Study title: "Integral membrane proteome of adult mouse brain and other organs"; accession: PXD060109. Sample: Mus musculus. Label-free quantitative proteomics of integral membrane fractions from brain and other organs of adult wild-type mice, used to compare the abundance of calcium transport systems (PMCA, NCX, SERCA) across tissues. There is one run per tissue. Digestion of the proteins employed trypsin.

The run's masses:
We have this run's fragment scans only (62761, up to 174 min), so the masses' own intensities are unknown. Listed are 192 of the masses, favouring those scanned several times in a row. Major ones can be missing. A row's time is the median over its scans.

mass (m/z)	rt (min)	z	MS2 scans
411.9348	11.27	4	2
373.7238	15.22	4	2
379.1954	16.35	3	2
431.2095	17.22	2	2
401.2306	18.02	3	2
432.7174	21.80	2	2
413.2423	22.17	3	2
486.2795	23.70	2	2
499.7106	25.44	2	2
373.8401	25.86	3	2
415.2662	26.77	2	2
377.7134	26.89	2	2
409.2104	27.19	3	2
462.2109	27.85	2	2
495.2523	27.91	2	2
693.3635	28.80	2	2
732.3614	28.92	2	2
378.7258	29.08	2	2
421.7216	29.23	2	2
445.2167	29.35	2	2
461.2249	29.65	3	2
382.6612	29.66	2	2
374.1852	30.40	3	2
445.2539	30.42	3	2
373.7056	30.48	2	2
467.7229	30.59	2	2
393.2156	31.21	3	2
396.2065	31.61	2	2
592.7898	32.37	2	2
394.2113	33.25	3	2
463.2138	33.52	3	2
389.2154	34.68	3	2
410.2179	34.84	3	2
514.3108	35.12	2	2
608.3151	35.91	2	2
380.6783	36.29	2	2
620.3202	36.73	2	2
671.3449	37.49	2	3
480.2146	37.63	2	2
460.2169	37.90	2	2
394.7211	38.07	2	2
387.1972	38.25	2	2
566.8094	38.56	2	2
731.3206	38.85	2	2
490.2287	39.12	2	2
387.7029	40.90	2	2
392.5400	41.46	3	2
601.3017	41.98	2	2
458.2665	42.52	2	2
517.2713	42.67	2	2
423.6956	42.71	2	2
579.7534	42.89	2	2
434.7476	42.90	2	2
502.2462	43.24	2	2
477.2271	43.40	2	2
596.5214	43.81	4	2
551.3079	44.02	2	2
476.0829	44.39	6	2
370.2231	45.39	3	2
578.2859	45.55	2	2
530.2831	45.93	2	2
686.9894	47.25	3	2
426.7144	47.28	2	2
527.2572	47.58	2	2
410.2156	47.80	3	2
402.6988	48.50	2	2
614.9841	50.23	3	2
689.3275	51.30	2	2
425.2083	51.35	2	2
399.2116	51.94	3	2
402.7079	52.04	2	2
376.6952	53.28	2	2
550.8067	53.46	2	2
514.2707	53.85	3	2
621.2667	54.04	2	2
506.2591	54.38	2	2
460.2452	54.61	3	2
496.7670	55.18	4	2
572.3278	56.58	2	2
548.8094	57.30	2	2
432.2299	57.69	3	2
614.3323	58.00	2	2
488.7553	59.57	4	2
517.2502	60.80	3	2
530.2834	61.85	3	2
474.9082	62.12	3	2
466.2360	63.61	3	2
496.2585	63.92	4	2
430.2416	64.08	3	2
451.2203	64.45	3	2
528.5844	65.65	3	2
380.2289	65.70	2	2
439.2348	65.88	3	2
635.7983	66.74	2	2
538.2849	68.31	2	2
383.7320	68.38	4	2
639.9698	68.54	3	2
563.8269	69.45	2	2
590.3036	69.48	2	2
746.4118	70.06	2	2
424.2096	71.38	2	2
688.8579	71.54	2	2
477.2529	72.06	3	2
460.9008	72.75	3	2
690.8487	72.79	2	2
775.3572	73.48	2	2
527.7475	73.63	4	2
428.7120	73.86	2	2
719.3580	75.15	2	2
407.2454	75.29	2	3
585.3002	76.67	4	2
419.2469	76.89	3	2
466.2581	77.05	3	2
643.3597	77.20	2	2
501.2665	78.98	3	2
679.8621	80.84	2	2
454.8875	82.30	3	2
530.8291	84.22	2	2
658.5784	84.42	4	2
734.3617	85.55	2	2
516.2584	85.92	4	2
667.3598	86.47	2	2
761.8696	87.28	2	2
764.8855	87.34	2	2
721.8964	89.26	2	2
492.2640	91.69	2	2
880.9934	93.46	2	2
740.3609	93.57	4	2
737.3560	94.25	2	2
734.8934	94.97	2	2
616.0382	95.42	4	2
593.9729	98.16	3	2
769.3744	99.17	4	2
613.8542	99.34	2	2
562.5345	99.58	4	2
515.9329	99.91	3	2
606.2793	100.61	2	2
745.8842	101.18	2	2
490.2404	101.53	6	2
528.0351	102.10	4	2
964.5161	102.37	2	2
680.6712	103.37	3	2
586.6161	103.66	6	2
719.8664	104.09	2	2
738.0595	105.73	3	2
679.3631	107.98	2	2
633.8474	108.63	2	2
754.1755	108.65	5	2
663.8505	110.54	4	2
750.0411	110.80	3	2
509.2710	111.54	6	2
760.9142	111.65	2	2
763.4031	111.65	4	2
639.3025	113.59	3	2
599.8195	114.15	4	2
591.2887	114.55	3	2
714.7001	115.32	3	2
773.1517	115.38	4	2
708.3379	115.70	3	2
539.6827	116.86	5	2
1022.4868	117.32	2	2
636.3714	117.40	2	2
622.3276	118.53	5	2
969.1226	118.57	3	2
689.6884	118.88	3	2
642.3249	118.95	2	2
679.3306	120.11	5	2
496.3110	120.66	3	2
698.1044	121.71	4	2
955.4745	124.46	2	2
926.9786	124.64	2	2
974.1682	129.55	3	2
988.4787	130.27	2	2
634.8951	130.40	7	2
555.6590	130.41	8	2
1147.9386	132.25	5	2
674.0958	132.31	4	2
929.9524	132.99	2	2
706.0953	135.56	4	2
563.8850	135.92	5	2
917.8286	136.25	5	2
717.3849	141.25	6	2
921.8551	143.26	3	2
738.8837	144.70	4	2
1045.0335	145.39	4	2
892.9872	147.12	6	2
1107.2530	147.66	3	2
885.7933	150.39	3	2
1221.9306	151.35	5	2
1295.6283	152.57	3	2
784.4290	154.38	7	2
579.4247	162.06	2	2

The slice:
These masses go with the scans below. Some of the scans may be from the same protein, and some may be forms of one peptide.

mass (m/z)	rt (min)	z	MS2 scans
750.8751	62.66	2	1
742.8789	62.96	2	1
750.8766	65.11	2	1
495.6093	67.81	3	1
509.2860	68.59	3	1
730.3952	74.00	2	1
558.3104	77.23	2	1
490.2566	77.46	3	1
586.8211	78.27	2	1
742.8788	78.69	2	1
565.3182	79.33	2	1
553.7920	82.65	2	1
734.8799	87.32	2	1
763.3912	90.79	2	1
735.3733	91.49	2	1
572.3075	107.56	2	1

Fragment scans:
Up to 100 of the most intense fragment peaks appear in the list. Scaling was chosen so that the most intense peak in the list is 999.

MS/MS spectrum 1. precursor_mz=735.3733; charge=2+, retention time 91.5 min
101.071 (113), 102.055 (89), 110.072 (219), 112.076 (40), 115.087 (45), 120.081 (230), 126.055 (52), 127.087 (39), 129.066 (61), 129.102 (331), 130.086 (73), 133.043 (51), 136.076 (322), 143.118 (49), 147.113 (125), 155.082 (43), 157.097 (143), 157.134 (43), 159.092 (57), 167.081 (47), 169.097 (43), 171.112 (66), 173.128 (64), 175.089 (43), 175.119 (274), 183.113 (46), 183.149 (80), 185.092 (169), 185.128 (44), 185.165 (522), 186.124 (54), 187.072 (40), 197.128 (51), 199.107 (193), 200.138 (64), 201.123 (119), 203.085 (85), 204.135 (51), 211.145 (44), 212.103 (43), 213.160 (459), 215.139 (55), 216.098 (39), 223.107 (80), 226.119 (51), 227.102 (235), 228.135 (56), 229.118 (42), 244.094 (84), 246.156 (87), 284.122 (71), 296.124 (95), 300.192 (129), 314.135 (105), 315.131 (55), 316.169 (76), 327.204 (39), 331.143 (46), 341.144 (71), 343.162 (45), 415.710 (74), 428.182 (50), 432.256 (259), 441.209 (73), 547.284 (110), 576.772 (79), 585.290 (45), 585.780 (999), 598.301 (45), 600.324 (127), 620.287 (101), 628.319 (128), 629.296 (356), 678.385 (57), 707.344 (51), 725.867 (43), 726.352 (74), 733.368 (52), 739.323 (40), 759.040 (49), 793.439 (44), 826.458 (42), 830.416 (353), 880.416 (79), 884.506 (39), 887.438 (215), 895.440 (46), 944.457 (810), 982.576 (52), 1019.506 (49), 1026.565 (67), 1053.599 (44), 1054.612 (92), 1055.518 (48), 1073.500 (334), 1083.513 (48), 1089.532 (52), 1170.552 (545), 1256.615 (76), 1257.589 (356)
Ranked matches:
1) VLSPQ(+0.98)GGPWDSVAR: 99%
From: Advanced glycosylation end product-specific receptor (Ager, Q62151)
Peak identities: 127.09: GP-CO internal, 143.12: VA-CO internal, 155.08: GP internal, 157.10: SP-CO internal, 159.09: immonium W, 167.08: SP-H2O internal, 171.11: VA internal, 173.13: LS-CO internal, 175.12: y1, 183.11: LS-H2O internal, 185.09: SP internal, 185.17: a2, 187.07: Q(+0.98)G internal, 199.11: PQ(+0.98)-CO internal, 201.12: LS internal, 212.10: GGP internal, 213.16: b2, 227.10: PQ(+0.98) internal, 244.09: Q(+0.98)GG internal, 246.16: y2, 284.12: PQ(+0.98)G internal, 296.12: SPQ(+0.98)-H2O internal, 300.19: b3, 314.14: SPQ(+0.98) internal, 341.14: PQ(+0.98)GG internal, 415.71: y7 2+, 432.26: y4, 547.28: y5, 576.77: y11-H2O 2+, 585.78: y11 2+, 620.29: y12-H2O 2+, 629.30: y12 2+, 733.37: y6, 830.42: y7, 887.44: y8, 944.46: y9, 1073.50: y10, 1170.55: y11, 1257.59: y12

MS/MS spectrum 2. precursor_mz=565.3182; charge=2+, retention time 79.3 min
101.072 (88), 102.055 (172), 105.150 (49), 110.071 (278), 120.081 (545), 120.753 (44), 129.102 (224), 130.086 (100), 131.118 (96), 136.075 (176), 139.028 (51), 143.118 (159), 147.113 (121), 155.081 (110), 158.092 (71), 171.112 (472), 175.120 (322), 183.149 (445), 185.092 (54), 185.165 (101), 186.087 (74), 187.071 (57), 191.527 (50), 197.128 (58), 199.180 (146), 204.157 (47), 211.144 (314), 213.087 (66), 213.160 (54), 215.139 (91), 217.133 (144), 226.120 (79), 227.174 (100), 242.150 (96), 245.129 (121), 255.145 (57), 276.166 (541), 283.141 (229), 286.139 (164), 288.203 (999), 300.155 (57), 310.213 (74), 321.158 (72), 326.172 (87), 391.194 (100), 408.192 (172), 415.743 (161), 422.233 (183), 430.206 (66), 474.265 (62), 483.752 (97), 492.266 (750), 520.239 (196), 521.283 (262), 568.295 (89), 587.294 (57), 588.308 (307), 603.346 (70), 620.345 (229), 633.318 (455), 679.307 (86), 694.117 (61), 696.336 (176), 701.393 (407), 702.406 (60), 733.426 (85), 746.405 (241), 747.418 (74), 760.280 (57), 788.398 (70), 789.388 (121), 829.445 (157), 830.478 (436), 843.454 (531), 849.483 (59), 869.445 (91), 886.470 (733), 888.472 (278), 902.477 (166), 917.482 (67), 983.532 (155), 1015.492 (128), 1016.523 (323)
Ranked matches:
1) IGEPLVLSC(+71.04)K: 90%
From: Advanced glycosylation end product-specific receptor (Ager, Q62151)
Peak identities: 102.06: immonium E, 129.10: y1-H2O, 130.09: y1-NH3, 143.12: a2, 147.11: y1, 171.11: b2, 300.16: b3, 321.16: y2, 408.19: y3, 415.74: y7 2+, 521.28: y4, 620.35: y5, 733.43: y6, 830.48: y7, 983.53: b9

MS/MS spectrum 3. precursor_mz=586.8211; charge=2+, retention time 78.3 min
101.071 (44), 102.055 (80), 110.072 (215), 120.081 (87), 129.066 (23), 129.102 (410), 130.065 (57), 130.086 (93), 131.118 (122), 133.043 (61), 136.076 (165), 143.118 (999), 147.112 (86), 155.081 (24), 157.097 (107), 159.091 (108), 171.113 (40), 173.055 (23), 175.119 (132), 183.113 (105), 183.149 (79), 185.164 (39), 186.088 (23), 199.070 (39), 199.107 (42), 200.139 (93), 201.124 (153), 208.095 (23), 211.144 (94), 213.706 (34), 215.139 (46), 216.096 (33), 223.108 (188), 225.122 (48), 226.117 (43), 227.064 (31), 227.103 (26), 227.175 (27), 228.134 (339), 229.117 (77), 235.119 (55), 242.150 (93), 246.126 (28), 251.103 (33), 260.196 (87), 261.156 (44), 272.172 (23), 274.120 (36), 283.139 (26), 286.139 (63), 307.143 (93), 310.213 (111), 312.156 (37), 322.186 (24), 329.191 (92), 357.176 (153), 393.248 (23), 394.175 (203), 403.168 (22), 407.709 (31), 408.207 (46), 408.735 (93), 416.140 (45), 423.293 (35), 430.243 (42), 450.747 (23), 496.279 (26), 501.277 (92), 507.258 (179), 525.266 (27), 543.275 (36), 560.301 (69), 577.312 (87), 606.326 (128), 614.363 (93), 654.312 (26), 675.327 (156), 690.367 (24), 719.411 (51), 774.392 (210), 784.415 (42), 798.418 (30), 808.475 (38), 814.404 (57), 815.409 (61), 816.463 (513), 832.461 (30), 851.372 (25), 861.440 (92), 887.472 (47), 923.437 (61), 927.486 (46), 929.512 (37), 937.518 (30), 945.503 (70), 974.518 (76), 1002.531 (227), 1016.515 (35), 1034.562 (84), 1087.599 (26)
Ranked matches:
1) (+57.02)-IGEPLVLSC(+57.02)K: 85%
From: Advanced glycosylation end product-specific receptor (Ager, Q62151)
Peak identities: 102.06: immonium E, 129.10: y1-H2O, 130.09: y1-NH3, 133.04: immonium C(cam), 143.12: a1, 147.11: y1, 171.11: b1, 200.14: a2, 228.13: b2, 307.14: y2, 310.21: PLV internal, 357.18: b3, 394.18: y3, 408.74: y7 2+, 423.29: PLVL internal, 507.26: y4, 606.33: y5, 719.41: y6, 816.46: y7, 927.49: y8-H2O, 945.50: y8, 1002.53: y9

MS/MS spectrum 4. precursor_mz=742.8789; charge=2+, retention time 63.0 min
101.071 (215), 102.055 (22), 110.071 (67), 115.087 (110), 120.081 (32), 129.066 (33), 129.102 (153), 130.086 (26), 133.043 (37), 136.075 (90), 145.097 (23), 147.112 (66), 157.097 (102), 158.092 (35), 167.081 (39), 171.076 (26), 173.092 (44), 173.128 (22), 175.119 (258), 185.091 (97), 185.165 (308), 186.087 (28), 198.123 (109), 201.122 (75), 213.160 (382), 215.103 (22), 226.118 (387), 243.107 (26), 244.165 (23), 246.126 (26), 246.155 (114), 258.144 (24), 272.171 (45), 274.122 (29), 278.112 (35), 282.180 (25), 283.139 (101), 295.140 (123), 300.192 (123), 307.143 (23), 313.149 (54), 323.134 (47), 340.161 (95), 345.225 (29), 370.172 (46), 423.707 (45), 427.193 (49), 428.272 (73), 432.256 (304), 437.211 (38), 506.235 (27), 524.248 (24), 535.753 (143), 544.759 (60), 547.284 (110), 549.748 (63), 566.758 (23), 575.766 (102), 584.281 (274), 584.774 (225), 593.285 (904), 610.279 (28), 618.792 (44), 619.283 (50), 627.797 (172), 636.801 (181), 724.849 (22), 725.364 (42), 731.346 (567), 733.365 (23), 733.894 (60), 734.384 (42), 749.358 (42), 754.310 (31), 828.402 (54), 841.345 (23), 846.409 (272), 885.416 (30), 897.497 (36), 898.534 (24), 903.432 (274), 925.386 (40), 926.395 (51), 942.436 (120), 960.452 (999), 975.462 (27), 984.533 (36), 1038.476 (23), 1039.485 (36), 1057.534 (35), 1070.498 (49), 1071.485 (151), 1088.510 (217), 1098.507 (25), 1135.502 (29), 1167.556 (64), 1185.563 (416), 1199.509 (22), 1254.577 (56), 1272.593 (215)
Against scan 1, this peptide measures about 15.01 Da heavier. Recurring here: that scan's b2, b3, y1, y2, y4 and y5. Shifted by that mass, divided by the ion's charge: that scan's y10 to 1088.51, y11 to 1185.56, y11 2+ to 593.29, y12 to 1272.59, y12 2+ to 636.80.
Ranked matches:
1) VLSPQGGPW(+15.99)DSVAR: 55%
2) VLSPQGGP(+15.99)WDSVAR: 20%
Same sequence; the site is what is uncertain.
From: Advanced glycosylation end product-specific receptor (Ager, Q62151), if the peptide is right
Peak identities (top candidate): 101.07: immonium Q, 157.10: SP-CO internal, 158.09: y1-NH3, 167.08: SP-H2O internal, 173.13: LS-CO internal, 175.12: y1, 185.09: SP internal, 185.17: a2, 186.09: QG internal, 198.12: PQ-CO internal, 201.12: LS internal, 213.16: b2, 226.12: PQ internal, 243.11: QGG internal, 246.16: y2, 258.14: SVA internal, 282.18: b3-H2O, 283.14: PQG internal, 295.14: SPQ-H2O internal, 300.19: b3, 313.15: SPQ internal, 340.16: PQGG internal, 345.23: y3, 370.17: SPQG internal, 423.71: y7 2+, 432.26: y4, 437.21: PQGGP internal, 535.75: y10-H2O 2+, 544.76: y10 2+, 547.28: y5, 584.28: y11-H2O 2+, 584.77: y11-NH3 2+, 593.29: y11 2+, 627.80: y12-H2O 2+, 636.80: y12 2+, 731.35: y6-H2O, 749.36: y6, 828.40: y7-H2O, 846.41: y7, 885.42: y8-H2O, 903.43: y8, 942.44: y9-H2O, 960.45: y9, 1070.50: y10-H2O, 1071.49: y10-NH3, 1088.51: y10, 1167.56: y11-H2O, 1185.56: y11, 1254.58: y12-H2O, 1272.59: y12

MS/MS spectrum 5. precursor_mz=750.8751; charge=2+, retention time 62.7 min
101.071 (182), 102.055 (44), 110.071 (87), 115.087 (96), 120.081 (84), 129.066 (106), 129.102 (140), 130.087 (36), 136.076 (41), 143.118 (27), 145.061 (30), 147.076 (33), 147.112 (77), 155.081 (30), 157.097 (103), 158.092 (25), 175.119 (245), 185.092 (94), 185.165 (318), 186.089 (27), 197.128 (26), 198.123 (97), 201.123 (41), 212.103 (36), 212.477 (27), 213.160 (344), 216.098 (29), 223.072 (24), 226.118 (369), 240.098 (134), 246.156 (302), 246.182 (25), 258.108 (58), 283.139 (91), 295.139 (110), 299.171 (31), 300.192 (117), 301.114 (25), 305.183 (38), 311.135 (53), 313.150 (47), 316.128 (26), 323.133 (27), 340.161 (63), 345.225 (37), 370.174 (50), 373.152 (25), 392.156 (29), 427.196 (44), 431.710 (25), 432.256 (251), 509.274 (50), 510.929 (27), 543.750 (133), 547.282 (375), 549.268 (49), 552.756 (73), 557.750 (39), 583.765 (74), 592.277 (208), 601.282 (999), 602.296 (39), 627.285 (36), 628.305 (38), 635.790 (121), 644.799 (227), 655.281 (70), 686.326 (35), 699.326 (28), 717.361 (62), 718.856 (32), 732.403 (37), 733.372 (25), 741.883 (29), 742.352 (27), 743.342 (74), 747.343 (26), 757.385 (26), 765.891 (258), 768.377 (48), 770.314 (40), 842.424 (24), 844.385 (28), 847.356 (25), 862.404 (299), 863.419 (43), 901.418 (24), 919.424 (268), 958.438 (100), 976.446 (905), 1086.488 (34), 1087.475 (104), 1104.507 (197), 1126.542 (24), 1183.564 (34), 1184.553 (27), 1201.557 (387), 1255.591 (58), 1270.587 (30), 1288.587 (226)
Ranked matches: none found

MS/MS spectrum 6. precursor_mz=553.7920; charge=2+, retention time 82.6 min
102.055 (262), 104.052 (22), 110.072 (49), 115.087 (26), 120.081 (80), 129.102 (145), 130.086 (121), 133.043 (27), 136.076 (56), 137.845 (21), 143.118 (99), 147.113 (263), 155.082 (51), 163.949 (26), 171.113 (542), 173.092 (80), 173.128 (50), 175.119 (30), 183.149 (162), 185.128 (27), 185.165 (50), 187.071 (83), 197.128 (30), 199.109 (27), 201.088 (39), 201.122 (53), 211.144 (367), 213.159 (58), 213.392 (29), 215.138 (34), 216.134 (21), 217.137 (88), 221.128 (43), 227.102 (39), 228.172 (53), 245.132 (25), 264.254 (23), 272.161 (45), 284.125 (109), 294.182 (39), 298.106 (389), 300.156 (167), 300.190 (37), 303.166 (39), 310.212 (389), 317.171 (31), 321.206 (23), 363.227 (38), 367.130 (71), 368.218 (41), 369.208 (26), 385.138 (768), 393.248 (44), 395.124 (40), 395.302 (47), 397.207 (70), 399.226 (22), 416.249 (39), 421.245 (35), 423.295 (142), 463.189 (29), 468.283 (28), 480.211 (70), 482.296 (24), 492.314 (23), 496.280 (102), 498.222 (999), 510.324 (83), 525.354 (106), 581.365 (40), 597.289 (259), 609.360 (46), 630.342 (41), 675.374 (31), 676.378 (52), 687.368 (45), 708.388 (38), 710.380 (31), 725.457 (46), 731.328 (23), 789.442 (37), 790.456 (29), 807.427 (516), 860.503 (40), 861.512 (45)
Relative to scan 2, this peptide measures about 23.05 Da lighter. The peaks in common include that scan's b2, b3 and y1. Moved by the same mass: that scan's y2 to 298.11, y3 to 385.14, y4 to 498.22, y5 to 597.29, y6 to 710.38.
Ranked matches:
1) IGEPLVLSC(+47.98)K: 90%
From: Advanced glycosylation end product-specific receptor (Ager, Q62151)
Peak identities: 102.06: immonium E, 129.10: y1-H2O, 130.09: y1-NH3, 143.12: a2, 147.11: y1, 171.11: b2, 173.13: LS-CO internal, 183.15: PL-CO internal, 185.17: LV-CO internal, 187.07: GE internal, 199.11: EP-CO internal, 201.12: LS internal, 211.14: PL internal, 213.16: LV internal, 227.10: EP internal, 272.16: a3, 284.13: GEP internal, 298.11: y2, 300.16: b3, 300.19: VLS internal, 310.21: PLV internal, 367.13: y3-H2O, 385.14: y3, 397.21: b4, 423.30: PLVL internal, 480.21: y4-H2O, 498.22: y4, 510.32: PLVLS internal, 581.37: a6, 597.29: y5, 609.36: b6, 710.38: y6, 807.43: y7

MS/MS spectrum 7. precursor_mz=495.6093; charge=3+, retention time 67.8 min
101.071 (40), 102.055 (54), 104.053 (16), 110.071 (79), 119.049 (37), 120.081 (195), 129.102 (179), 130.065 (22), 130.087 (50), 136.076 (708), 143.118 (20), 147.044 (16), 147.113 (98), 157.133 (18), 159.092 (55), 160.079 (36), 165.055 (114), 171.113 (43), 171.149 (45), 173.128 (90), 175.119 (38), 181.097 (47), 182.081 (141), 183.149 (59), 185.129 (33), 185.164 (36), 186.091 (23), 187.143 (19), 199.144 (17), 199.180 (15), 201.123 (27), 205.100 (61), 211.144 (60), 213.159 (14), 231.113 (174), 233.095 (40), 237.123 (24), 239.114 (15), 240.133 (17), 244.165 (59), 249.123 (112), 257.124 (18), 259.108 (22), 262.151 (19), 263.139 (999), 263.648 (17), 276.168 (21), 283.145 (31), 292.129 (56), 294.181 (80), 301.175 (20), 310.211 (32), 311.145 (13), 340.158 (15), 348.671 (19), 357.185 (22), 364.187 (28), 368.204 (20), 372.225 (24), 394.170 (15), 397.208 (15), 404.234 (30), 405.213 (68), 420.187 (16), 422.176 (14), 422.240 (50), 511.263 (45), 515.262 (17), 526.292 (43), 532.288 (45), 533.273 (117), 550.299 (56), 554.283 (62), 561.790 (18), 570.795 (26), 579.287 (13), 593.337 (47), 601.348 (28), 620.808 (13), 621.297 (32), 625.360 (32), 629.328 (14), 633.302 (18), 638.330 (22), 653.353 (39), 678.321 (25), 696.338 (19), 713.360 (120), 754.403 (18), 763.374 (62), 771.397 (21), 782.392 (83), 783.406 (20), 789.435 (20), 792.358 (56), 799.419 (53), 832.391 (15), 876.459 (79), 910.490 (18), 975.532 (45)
Ranked matches: unidentified

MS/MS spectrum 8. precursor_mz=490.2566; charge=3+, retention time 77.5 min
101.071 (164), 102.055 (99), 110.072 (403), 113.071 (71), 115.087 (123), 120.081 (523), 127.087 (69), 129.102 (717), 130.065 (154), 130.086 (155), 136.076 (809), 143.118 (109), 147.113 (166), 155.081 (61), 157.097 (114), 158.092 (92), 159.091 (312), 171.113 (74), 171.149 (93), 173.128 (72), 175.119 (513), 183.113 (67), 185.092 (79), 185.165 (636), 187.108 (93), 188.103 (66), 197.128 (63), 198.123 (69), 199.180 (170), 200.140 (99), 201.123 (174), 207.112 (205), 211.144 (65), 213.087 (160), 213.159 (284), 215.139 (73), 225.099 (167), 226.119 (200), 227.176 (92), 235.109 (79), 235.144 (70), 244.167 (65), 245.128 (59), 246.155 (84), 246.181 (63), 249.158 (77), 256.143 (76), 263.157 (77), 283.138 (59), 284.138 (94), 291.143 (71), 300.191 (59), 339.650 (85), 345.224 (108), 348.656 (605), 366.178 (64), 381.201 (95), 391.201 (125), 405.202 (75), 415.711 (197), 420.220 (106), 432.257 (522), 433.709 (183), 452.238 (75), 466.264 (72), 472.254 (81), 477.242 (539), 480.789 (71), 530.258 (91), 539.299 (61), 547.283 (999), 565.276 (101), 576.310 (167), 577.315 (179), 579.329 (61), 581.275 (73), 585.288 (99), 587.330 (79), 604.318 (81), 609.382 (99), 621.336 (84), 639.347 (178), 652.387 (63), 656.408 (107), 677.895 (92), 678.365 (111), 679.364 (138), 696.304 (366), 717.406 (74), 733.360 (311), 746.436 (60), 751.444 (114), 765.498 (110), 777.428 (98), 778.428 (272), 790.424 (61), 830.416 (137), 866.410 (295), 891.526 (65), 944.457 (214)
Compared with scan 1, the neutral mass is about 0.98 Da lighter. Shared peaks include scan 1's y1, y2, y4, y5, y6, y7, y7 2+ and y9. Moved by the same mass, divided by the ion's charge: scan 1's y11 2+ to 585.29.
Ranked matches:
1) VLSPQGGPWDSVAR: 99%
From: Advanced glycosylation end product-specific receptor (Ager, Q62151)
Peak identities: 101.07: immonium Q, 158.09: y1-NH3, 159.09: immonium W, 175.12: y1, 185.17: a2, 213.16: b2, 246.16: y2, 283.14: PQG internal, 300.19: b3, 345.22: y3, 415.71: y7 2+, 432.26: y4, 530.26: y5-NH3, 547.28: y5, 585.29: y11 2+, 621.34: b7-H2O, 639.35: b7, 733.36: y6, 830.42: y7, 944.46: y9

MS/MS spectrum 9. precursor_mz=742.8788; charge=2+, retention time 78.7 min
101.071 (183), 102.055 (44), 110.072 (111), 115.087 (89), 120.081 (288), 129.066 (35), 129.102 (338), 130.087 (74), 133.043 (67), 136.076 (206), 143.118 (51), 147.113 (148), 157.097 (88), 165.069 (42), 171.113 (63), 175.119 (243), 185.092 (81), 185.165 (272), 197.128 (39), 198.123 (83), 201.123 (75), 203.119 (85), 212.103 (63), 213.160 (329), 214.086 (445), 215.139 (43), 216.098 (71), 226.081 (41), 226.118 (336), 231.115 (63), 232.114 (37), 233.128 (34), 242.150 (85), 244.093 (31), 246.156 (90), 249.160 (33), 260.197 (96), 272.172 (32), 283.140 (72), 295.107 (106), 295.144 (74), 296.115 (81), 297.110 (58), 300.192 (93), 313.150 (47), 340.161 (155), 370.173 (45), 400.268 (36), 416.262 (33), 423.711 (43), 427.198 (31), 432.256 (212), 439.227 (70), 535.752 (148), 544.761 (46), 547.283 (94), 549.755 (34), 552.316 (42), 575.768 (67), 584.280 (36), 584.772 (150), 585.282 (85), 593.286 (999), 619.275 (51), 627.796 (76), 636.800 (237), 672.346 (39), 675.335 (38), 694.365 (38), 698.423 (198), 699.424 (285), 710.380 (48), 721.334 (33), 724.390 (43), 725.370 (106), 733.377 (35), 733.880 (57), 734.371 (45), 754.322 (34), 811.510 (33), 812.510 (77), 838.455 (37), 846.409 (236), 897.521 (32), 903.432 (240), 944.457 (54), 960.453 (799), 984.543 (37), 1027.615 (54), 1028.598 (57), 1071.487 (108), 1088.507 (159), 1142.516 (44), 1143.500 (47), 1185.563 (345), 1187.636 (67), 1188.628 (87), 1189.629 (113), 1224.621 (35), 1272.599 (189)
Ranked matches:
1) VLSPQGGPW(+15.99)DSVAR: 45%
2) VLSPQGGP(+15.99)WDSVAR: 30%
Same sequence; the site is what is uncertain.
From: Advanced glycosylation end product-specific receptor (Ager, Q62151), if the peptide is right
Peak identities (top candidate): 101.07: immonium Q, 143.12: VA-CO internal, 157.10: SP-CO internal, 171.11: VA internal, 175.12: y1, 185.09: SP internal, 185.17: a2, 198.12: PQ-CO internal, 201.12: LS internal, 212.10: GGP internal, 213.16: b2, 226.12: PQ internal, 246.16: y2, 283.14: PQG internal, 300.19: b3, 313.15: SPQ internal, 340.16: PQGG internal, 370.17: SPQG internal, 423.71: y7 2+, 432.26: y4, 535.75: y10-H2O 2+, 544.76: y10 2+, 547.28: y5, 584.28: y11-H2O 2+, 584.77: y11-NH3 2+, 593.29: y11 2+, 627.80: y12-H2O 2+, 636.80: y12 2+, 733.88: precursor-H2O 2+, 734.37: precursor-NH3 2+, 846.41: y7, 903.43: y8, 960.45: y9, 1071.49: y10-NH3, 1088.51: y10, 1185.56: y11, 1272.60: y12

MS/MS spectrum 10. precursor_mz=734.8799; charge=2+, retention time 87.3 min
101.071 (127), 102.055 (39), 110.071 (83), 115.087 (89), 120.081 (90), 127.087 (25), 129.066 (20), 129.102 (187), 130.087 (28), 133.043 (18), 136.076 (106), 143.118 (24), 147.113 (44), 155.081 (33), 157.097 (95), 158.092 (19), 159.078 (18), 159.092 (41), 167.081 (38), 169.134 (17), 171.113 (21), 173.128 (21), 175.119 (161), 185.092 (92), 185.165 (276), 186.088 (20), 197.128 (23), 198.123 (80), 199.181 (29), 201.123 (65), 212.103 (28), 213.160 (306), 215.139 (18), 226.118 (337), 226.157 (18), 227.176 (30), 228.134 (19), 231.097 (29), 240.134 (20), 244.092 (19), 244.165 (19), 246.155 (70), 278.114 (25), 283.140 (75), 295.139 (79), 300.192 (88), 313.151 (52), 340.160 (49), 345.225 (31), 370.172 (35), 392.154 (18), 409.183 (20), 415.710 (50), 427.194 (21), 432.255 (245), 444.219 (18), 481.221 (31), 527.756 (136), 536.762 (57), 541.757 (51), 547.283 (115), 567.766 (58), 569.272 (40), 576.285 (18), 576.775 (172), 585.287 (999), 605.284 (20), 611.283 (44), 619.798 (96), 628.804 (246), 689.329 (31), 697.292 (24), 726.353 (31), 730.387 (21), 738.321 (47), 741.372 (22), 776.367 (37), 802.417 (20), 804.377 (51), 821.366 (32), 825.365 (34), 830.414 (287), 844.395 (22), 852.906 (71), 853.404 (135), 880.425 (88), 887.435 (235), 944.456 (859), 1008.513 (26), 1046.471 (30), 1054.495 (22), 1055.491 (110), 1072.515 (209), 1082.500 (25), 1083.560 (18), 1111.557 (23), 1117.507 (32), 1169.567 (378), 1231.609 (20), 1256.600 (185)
Same neutral mass as scan 8, at another charge, but 10 min later. Shared peaks include that scan's y2, y3, y4, y5, y7, y7 2+, y9 and y11 2+.
Ranked matches:
1) VLSPQGGPWDSVAR: 99%
From: Advanced glycosylation end product-specific receptor (Ager, Q62151)
Peak identities: 101.07: immonium Q, 127.09: GP-CO internal, 143.12: VA-CO internal, 155.08: GP internal, 157.10: SP-CO internal, 158.09: y1-NH3, 159.09: immonium W, 167.08: SP-H2O internal, 171.11: VA internal, 173.13: LS-CO internal, 175.12: y1, 185.09: SP internal, 185.17: a2, 186.09: QG internal, 198.12: PQ-CO internal, 201.12: LS internal, 212.10: GGP internal, 213.16: b2, 226.12: PQ internal, 246.16: y2, 283.14: PQG internal, 295.14: SPQ-H2O internal, 300.19: b3, 313.15: SPQ internal, 340.16: PQGG internal, 345.23: y3, 370.17: SPQG internal, 415.71: y7 2+, 432.26: y4, 444.22: y8 2+, 527.76: y10-H2O 2+, 536.76: y10 2+, 547.28: y5, 576.29: y11-H2O 2+, 576.78: y11-NH3 2+, 585.29: y11 2+, 619.80: y12-H2O 2+, 628.80: y12 2+, 830.41: y7, 887.44: y8, 944.46: y9, 1054.50: y10-H2O, 1055.49: y10-NH3, 1072.52: y10, 1169.57: y11, 1256.60: y12

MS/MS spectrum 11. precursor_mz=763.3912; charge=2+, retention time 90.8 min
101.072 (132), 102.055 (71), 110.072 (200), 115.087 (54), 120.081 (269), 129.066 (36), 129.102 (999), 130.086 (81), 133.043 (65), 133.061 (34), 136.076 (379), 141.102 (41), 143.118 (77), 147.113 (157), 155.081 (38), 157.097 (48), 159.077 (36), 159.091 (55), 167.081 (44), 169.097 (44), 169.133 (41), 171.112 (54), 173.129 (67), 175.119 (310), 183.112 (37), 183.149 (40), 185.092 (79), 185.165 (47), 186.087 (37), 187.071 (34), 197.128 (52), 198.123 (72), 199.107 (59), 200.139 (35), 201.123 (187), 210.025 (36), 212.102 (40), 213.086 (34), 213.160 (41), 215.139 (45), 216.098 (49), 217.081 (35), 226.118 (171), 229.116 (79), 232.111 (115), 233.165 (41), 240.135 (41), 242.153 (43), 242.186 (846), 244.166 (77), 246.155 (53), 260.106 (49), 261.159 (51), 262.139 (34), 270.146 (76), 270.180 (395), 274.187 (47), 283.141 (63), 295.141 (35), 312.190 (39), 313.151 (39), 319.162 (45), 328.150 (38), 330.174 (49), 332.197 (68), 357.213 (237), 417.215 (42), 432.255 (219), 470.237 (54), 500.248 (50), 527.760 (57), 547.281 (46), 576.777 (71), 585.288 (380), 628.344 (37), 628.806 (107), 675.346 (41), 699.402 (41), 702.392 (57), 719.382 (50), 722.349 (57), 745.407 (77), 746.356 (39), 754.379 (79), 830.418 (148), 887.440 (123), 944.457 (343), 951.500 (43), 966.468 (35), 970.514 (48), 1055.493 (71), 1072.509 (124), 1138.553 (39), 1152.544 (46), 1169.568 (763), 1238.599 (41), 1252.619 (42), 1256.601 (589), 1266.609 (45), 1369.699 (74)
Compared with scan 8, this peptide measures about 57.02 Da heavier. Recurring here: scan 8's y1, y2, y4, y5, y7, y9 and y11 2+. Moved by the same mass: that scan's b2 to 270.18, b3 to 357.21.
Ranked matches:
1) (+57.02)-VLSPQGGPWDSVAR: 80%
From: Advanced glycosylation end product-specific receptor (Ager, Q62151), if the peptide is right
Peak identities: 101.07: immonium Q, 129.10: a1, 143.12: VA-CO internal, 155.08: GP internal, 157.10: b1, 159.09: immonium W, 167.08: SP-H2O internal, 171.11: VA internal, 173.13: LS-CO internal, 175.12: y1, 183.11: LS-H2O internal, 185.09: SP internal, 186.09: QG internal, 198.12: PQ-CO internal, 201.12: LS internal, 212.10: GGP internal, 226.12: PQ internal, 242.19: a2, 246.16: y2, 270.18: b2, 283.14: PQG internal, 295.14: SPQ-H2O internal, 313.15: SPQ internal, 357.21: b3, 432.26: y4, 527.76: y10-H2O 2+, 547.28: y5, 576.78: y11-NH3 2+, 585.29: y11 2+, 628.81: y12 2+, 754.38: precursor-H2O 2+, 830.42: y7, 887.44: y8, 944.46: y9, 1055.49: y10-NH3, 1072.51: y10, 1152.54: y11-NH3, 1169.57: y11, 1238.60: y12-H2O, 1256.60: y12, 1369.70: y13

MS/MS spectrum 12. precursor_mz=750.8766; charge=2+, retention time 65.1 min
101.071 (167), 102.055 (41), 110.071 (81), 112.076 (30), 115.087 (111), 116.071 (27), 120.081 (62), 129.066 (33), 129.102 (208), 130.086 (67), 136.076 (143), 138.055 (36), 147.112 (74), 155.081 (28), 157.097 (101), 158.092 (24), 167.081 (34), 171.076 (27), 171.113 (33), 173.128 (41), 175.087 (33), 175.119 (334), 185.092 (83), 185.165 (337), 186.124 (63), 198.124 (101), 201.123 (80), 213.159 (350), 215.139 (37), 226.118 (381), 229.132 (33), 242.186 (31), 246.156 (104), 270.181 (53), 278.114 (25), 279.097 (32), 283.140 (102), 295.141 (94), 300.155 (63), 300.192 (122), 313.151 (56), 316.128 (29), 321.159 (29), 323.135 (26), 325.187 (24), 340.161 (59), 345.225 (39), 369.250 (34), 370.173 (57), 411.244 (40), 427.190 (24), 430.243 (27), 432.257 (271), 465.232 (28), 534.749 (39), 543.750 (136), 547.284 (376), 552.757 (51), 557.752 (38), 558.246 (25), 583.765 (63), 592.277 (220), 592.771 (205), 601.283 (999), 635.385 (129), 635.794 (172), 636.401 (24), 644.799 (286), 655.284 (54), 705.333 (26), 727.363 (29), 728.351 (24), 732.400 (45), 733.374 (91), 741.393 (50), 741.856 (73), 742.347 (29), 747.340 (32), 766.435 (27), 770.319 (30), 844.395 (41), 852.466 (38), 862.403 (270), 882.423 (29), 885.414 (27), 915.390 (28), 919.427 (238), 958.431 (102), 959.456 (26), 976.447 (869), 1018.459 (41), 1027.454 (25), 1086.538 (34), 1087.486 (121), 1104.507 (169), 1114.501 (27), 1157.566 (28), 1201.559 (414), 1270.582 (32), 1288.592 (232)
Against scan 8, this peptide measures about 31.99 Da heavier. The peaks in common include scan 8's b2, b3, y1, y2, y3, y4 and y5. Moved by the same mass, divided by the ion's charge: that scan's y7 to 862.40, y9 to 976.45, y11 2+ to 601.28.
Ranked matches:
1) VLSPQGGPW(+31.99)DSVAR: 85%
From: Advanced glycosylation end product-specific receptor (Ager, Q62151)
Peak identities: 101.07: immonium Q, 155.08: GP internal, 157.10: SP-CO internal, 158.09: y1-NH3, 167.08: SP-H2O internal, 171.11: VA internal, 173.13: LS-CO internal, 175.12: y1, 185.09: SP internal, 185.17: a2, 198.12: PQ-CO internal, 201.12: LS internal, 213.16: b2, 226.12: PQ internal, 229.13: y2-NH3, 246.16: y2, 283.14: PQG internal, 295.14: SPQ-H2O internal, 300.19: b3, 313.15: SPQ internal, 316.13: PW(+31.99) internal, 340.16: PQGG internal, 345.23: y3, 370.17: SPQG internal, 432.26: y4, 543.75: y10-H2O 2+, 547.28: y5, 552.76: y10 2+, 592.28: y11-H2O 2+, 592.77: y11-NH3 2+, 601.28: y11 2+, 635.79: y12-H2O 2+, 644.80: y12 2+, 655.28: PQGGPW(+31.99) internal, 747.34: y6-H2O, 844.40: y7-H2O, 862.40: y7, 919.43: y8, 958.43: y9-H2O, 976.45: y9, 1087.49: y10-NH3, 1104.51: y10, 1201.56: y11, 1270.58: y12-H2O, 1288.59: y12

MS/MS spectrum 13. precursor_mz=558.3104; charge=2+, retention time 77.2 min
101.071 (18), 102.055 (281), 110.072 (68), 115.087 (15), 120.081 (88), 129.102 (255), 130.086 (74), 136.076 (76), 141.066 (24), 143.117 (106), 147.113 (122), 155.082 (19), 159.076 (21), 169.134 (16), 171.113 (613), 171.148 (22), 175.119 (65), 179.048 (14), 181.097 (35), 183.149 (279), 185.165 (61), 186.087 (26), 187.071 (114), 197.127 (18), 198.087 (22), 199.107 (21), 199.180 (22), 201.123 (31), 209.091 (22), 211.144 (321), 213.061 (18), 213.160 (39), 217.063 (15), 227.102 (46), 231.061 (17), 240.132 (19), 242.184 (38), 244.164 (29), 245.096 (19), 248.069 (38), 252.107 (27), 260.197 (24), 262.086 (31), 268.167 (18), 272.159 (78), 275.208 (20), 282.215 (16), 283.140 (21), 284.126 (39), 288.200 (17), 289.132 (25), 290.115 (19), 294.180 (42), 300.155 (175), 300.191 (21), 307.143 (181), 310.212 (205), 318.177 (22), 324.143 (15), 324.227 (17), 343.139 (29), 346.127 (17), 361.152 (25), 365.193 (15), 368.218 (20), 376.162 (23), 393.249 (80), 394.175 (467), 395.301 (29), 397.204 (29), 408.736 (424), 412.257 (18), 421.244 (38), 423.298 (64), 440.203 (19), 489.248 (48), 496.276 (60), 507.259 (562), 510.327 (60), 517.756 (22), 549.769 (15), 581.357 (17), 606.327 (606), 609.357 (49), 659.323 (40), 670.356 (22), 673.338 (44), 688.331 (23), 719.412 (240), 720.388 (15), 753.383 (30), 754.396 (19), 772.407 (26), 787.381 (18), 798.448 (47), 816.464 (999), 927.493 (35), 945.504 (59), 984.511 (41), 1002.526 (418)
Compared with scan 3, this peptide measures about 57.02 Da lighter. Shared peaks include scan 3's y3, y4, y5, y6, y7, y7 2+, y8 and y9. Moved by the same mass: that scan's b2 to 171.11, b3 to 300.16.
Ranked matches:
1) IGEPLVLSC(+57.02)K: 99%
From: Advanced glycosylation end product-specific receptor (Ager, Q62151)
Peak identities: 102.06: immonium E, 129.10: y1-H2O, 130.09: y1-NH3, 143.12: a2, 147.11: y1, 159.08: GE-CO internal, 171.11: b2, 183.15: PL-CO internal, 185.17: LV-CO internal, 187.07: GE internal, 199.11: EP-CO internal, 201.12: LS internal, 209.09: EP-H2O internal, 211.14: PL internal, 213.16: LV internal, 227.10: EP internal, 248.07: SC(+57.02) internal, 272.16: a3, 284.13: GEP internal, 289.13: y2-H2O, 290.12: y2-NH3, 300.16: b3, 300.19: VLS internal, 307.14: y2, 310.21: PLV internal, 361.15: LSC(+57.02) internal, 376.16: y3-H2O, 394.18: y3, 397.20: b4, 408.74: y7 2+, 423.30: PLVL internal, 489.25: y4-H2O, 507.26: y4, 510.33: PLVLS internal, 606.33: y5, 609.36: b6, 670.36: PLVLSC(+57.02) internal, 719.41: y6, 798.45: y7-H2O, 816.46: y7, 927.49: y8-H2O, 945.50: y8, 984.51: y9-H2O, 1002.53: y9

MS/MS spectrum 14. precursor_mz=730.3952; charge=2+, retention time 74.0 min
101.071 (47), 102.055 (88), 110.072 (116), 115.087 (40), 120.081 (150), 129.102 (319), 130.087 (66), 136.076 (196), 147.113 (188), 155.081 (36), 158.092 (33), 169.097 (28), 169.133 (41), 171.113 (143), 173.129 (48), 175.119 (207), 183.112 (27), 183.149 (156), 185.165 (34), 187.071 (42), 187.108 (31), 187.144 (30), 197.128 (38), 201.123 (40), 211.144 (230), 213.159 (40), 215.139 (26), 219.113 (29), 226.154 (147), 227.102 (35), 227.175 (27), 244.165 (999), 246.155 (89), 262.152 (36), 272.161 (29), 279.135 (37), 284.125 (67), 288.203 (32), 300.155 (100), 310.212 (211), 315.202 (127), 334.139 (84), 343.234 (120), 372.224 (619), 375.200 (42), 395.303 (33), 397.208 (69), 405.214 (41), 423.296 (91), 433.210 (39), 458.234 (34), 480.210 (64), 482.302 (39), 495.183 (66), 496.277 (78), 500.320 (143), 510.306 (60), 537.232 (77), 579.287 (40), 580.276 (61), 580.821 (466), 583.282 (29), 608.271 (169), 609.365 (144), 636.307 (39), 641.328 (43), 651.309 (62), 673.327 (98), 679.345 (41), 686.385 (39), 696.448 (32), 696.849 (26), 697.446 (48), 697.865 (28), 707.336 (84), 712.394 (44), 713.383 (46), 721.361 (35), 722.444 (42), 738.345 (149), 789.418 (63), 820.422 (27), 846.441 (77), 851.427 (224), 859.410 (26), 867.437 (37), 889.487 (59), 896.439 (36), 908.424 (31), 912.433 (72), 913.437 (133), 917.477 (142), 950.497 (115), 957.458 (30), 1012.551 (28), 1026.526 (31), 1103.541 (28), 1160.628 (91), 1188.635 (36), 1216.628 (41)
Compared with scan 6, the neutral mass is about 353.21 Da heavier. Recurring here: that scan's b2, b3, b4, b6 and y1. Moved by the same mass: that scan's y2 to 651.31 (y6 here), y3 to 738.35 (y7 here), y4 to 851.43 (y8 here), y5 to 950.50 (y9 here), y7 to 1160.63 (y11 here).
Ranked matches:
1) IGEPLVLSC(+47.98)KGAPK: 90%
From: Advanced glycosylation end product-specific receptor (Ager, Q62151)
Peak identities: 102.06: immonium E, 129.10: y1-H2O, 130.09: y1-NH3, 147.11: y1, 169.10: AP internal, 171.11: b2, 173.13: LS-CO internal, 183.11: LS-H2O internal, 183.15: PL-CO internal, 185.17: LV-CO internal, 187.07: GE internal, 201.12: LS internal, 211.14: PL internal, 213.16: LV internal, 226.15: y2-H2O, 227.10: EP internal, 244.17: y2, 272.16: a3, 284.13: GEP internal, 300.16: b3, 310.21: PLV internal, 315.20: y3, 372.22: y4, 397.21: b4, 423.30: PLVL internal, 480.21: LSC(+47.98)K internal, 500.32: y5, 580.82: y11 2+, 609.37: b6, 651.31: y6, 722.44: b7, 738.35: y7, 851.43: y8, 950.50: y9, 1160.63: y11, 1188.64: a12, 1216.63: b12

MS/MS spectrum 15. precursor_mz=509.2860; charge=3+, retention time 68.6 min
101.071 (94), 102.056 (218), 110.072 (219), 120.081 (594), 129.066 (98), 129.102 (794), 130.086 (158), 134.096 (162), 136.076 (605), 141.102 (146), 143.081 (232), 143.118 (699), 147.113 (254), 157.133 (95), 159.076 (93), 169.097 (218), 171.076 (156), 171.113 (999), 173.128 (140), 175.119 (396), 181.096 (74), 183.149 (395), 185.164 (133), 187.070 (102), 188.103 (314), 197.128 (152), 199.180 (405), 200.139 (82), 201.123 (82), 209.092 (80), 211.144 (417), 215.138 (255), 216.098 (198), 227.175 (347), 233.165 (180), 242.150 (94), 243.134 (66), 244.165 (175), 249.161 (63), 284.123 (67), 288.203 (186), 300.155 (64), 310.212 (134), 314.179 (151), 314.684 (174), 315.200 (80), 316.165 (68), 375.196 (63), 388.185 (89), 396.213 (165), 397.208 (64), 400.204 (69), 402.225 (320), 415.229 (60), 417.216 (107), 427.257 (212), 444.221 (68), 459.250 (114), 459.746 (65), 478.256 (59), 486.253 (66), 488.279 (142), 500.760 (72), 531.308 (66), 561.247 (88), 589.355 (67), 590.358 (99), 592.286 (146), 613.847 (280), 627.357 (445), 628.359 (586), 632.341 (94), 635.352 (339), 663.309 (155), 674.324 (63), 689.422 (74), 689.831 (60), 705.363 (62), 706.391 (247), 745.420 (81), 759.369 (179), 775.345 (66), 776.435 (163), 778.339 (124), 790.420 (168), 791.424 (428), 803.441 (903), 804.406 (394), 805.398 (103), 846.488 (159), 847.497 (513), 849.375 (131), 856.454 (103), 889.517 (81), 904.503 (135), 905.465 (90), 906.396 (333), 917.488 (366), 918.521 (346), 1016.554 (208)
Relative to scan 14, this peptide measures about 66.06 Da heavier. Shared peaks include scan 14's b2, b3, b4, y1, y2 and y3. Shifted by that mass, divided by the ion's charge: that scan's y7 to 804.41, y8 to 917.49, y9 to 1016.55, y11 2+ to 613.85.
Ranked matches:
1) IGEPLVLSC(+57.02)K(+57.02)GAPK: 70%
From: Advanced glycosylation end product-specific receptor (Ager, Q62151), if the peptide is right
Peak identities: 102.06: immonium E, 129.10: y1-H2O, 130.09: y1-NH3, 143.12: a2, 147.11: y1, 171.11: b2, 244.17: y2, 300.16: b3, 315.20: y3, 397.21: b4, 459.25: y8 2+, 613.85: y11 2+, 804.41: y7, 917.49: y8, 1016.55: y9

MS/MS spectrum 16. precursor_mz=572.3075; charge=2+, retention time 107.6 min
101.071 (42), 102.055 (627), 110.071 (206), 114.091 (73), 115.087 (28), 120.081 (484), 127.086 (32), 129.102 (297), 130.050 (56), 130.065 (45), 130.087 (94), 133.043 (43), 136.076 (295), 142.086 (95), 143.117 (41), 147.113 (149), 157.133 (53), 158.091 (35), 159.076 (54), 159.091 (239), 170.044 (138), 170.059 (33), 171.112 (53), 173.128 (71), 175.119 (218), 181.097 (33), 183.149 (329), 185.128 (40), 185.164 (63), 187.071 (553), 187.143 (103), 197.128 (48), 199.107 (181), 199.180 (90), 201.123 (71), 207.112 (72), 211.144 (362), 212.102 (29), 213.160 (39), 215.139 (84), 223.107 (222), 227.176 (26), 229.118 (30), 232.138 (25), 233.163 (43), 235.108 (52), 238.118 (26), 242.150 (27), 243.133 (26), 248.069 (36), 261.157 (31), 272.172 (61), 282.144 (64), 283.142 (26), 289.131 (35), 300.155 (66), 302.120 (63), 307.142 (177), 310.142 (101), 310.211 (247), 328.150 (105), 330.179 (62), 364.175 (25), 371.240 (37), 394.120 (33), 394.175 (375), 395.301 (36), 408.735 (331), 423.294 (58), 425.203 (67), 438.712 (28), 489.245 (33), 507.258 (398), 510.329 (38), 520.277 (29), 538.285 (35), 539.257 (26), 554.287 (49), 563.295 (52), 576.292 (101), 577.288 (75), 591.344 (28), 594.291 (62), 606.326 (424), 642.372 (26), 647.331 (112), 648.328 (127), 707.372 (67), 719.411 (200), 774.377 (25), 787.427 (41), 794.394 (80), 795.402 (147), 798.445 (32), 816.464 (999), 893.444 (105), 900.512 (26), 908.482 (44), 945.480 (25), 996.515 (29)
Relative to scan 13, this peptide measures about 27.99 Da heavier. Shared peaks include scan 13's y1, y2, y3, y4, y5, y6, y7 and y7 2+. Shifted by that mass: scan 13's b2 to 199.11, b3 to 328.15, b4 to 425.20.
Ranked matches:
1) (+27.99)-IGEPLVLSC(+57.02)K: 85%
From: Advanced glycosylation end product-specific receptor (Ager, Q62151)
Peak identities: 102.06: immonium E, 114.09: a1, 129.10: y1-H2O, 130.09: y1-NH3, 133.04: immonium C(cam), 142.09: b1, 147.11: y1, 171.11: a2, 181.10: b2-H2O, 199.11: b2, 289.13: y2-H2O, 300.16: a3, 307.14: y2, 310.14: b3-H2O, 310.21: PLV internal, 328.15: b3, 394.18: y3, 408.74: y7 2+, 423.29: PLVL internal, 425.20: b4, 489.25: y4-H2O, 507.26: y4, 510.33: PLVLS internal, 520.28: b5-H2O, 538.29: b5, 606.33: y5, 719.41: y6, 798.45: y7-H2O, 816.46: y7

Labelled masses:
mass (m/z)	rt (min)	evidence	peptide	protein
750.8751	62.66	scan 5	unlabelled	-
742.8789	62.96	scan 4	VLSPQGGPW(+15.99)DSVAR (uncertain)	Ager, if the peptide is right
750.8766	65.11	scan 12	VLSPQGGPW(+31.99)DSVAR	Ager
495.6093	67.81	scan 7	unlabelled	-
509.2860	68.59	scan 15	IGEPLVLSC(+57.02)K(+57.02)GAPK (uncertain)	Ager, if the peptide is right
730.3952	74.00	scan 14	IGEPLVLSC(+47.98)KGAPK	Ager
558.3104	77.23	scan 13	IGEPLVLSC(+57.02)K	Ager
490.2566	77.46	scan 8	VLSPQGGPWDSVAR	Ager
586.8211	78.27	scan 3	(+57.02)-IGEPLVLSC(+57.02)K	Ager
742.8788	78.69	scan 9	VLSPQGGPW(+15.99)DSVAR (only a guess)	Ager, if the peptide is right
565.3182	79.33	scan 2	IGEPLVLSC(+71.04)K	Ager
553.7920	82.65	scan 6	IGEPLVLSC(+47.98)K	Ager
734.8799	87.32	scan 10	VLSPQGGPWDSVAR	Ager
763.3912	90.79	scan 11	(+57.02)-VLSPQGGPWDSVAR (uncertain)	Ager, if the peptide is right
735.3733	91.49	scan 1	VLSPQ(+0.98)GGPWDSVAR	Ager
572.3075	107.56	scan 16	(+27.99)-IGEPLVLSC(+57.02)K	Ager

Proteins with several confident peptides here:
- Scans 1, 2, 3, 6, 8, 10, 12, 13, 14 and 16: 3 peptides of Advanced glycosylation end product-specific receptor (Ager, Q62151). These scans cover residues 30-43 and 63-76 of its 402 residues. Scans 4, 9, 11 and 15 may belong here too.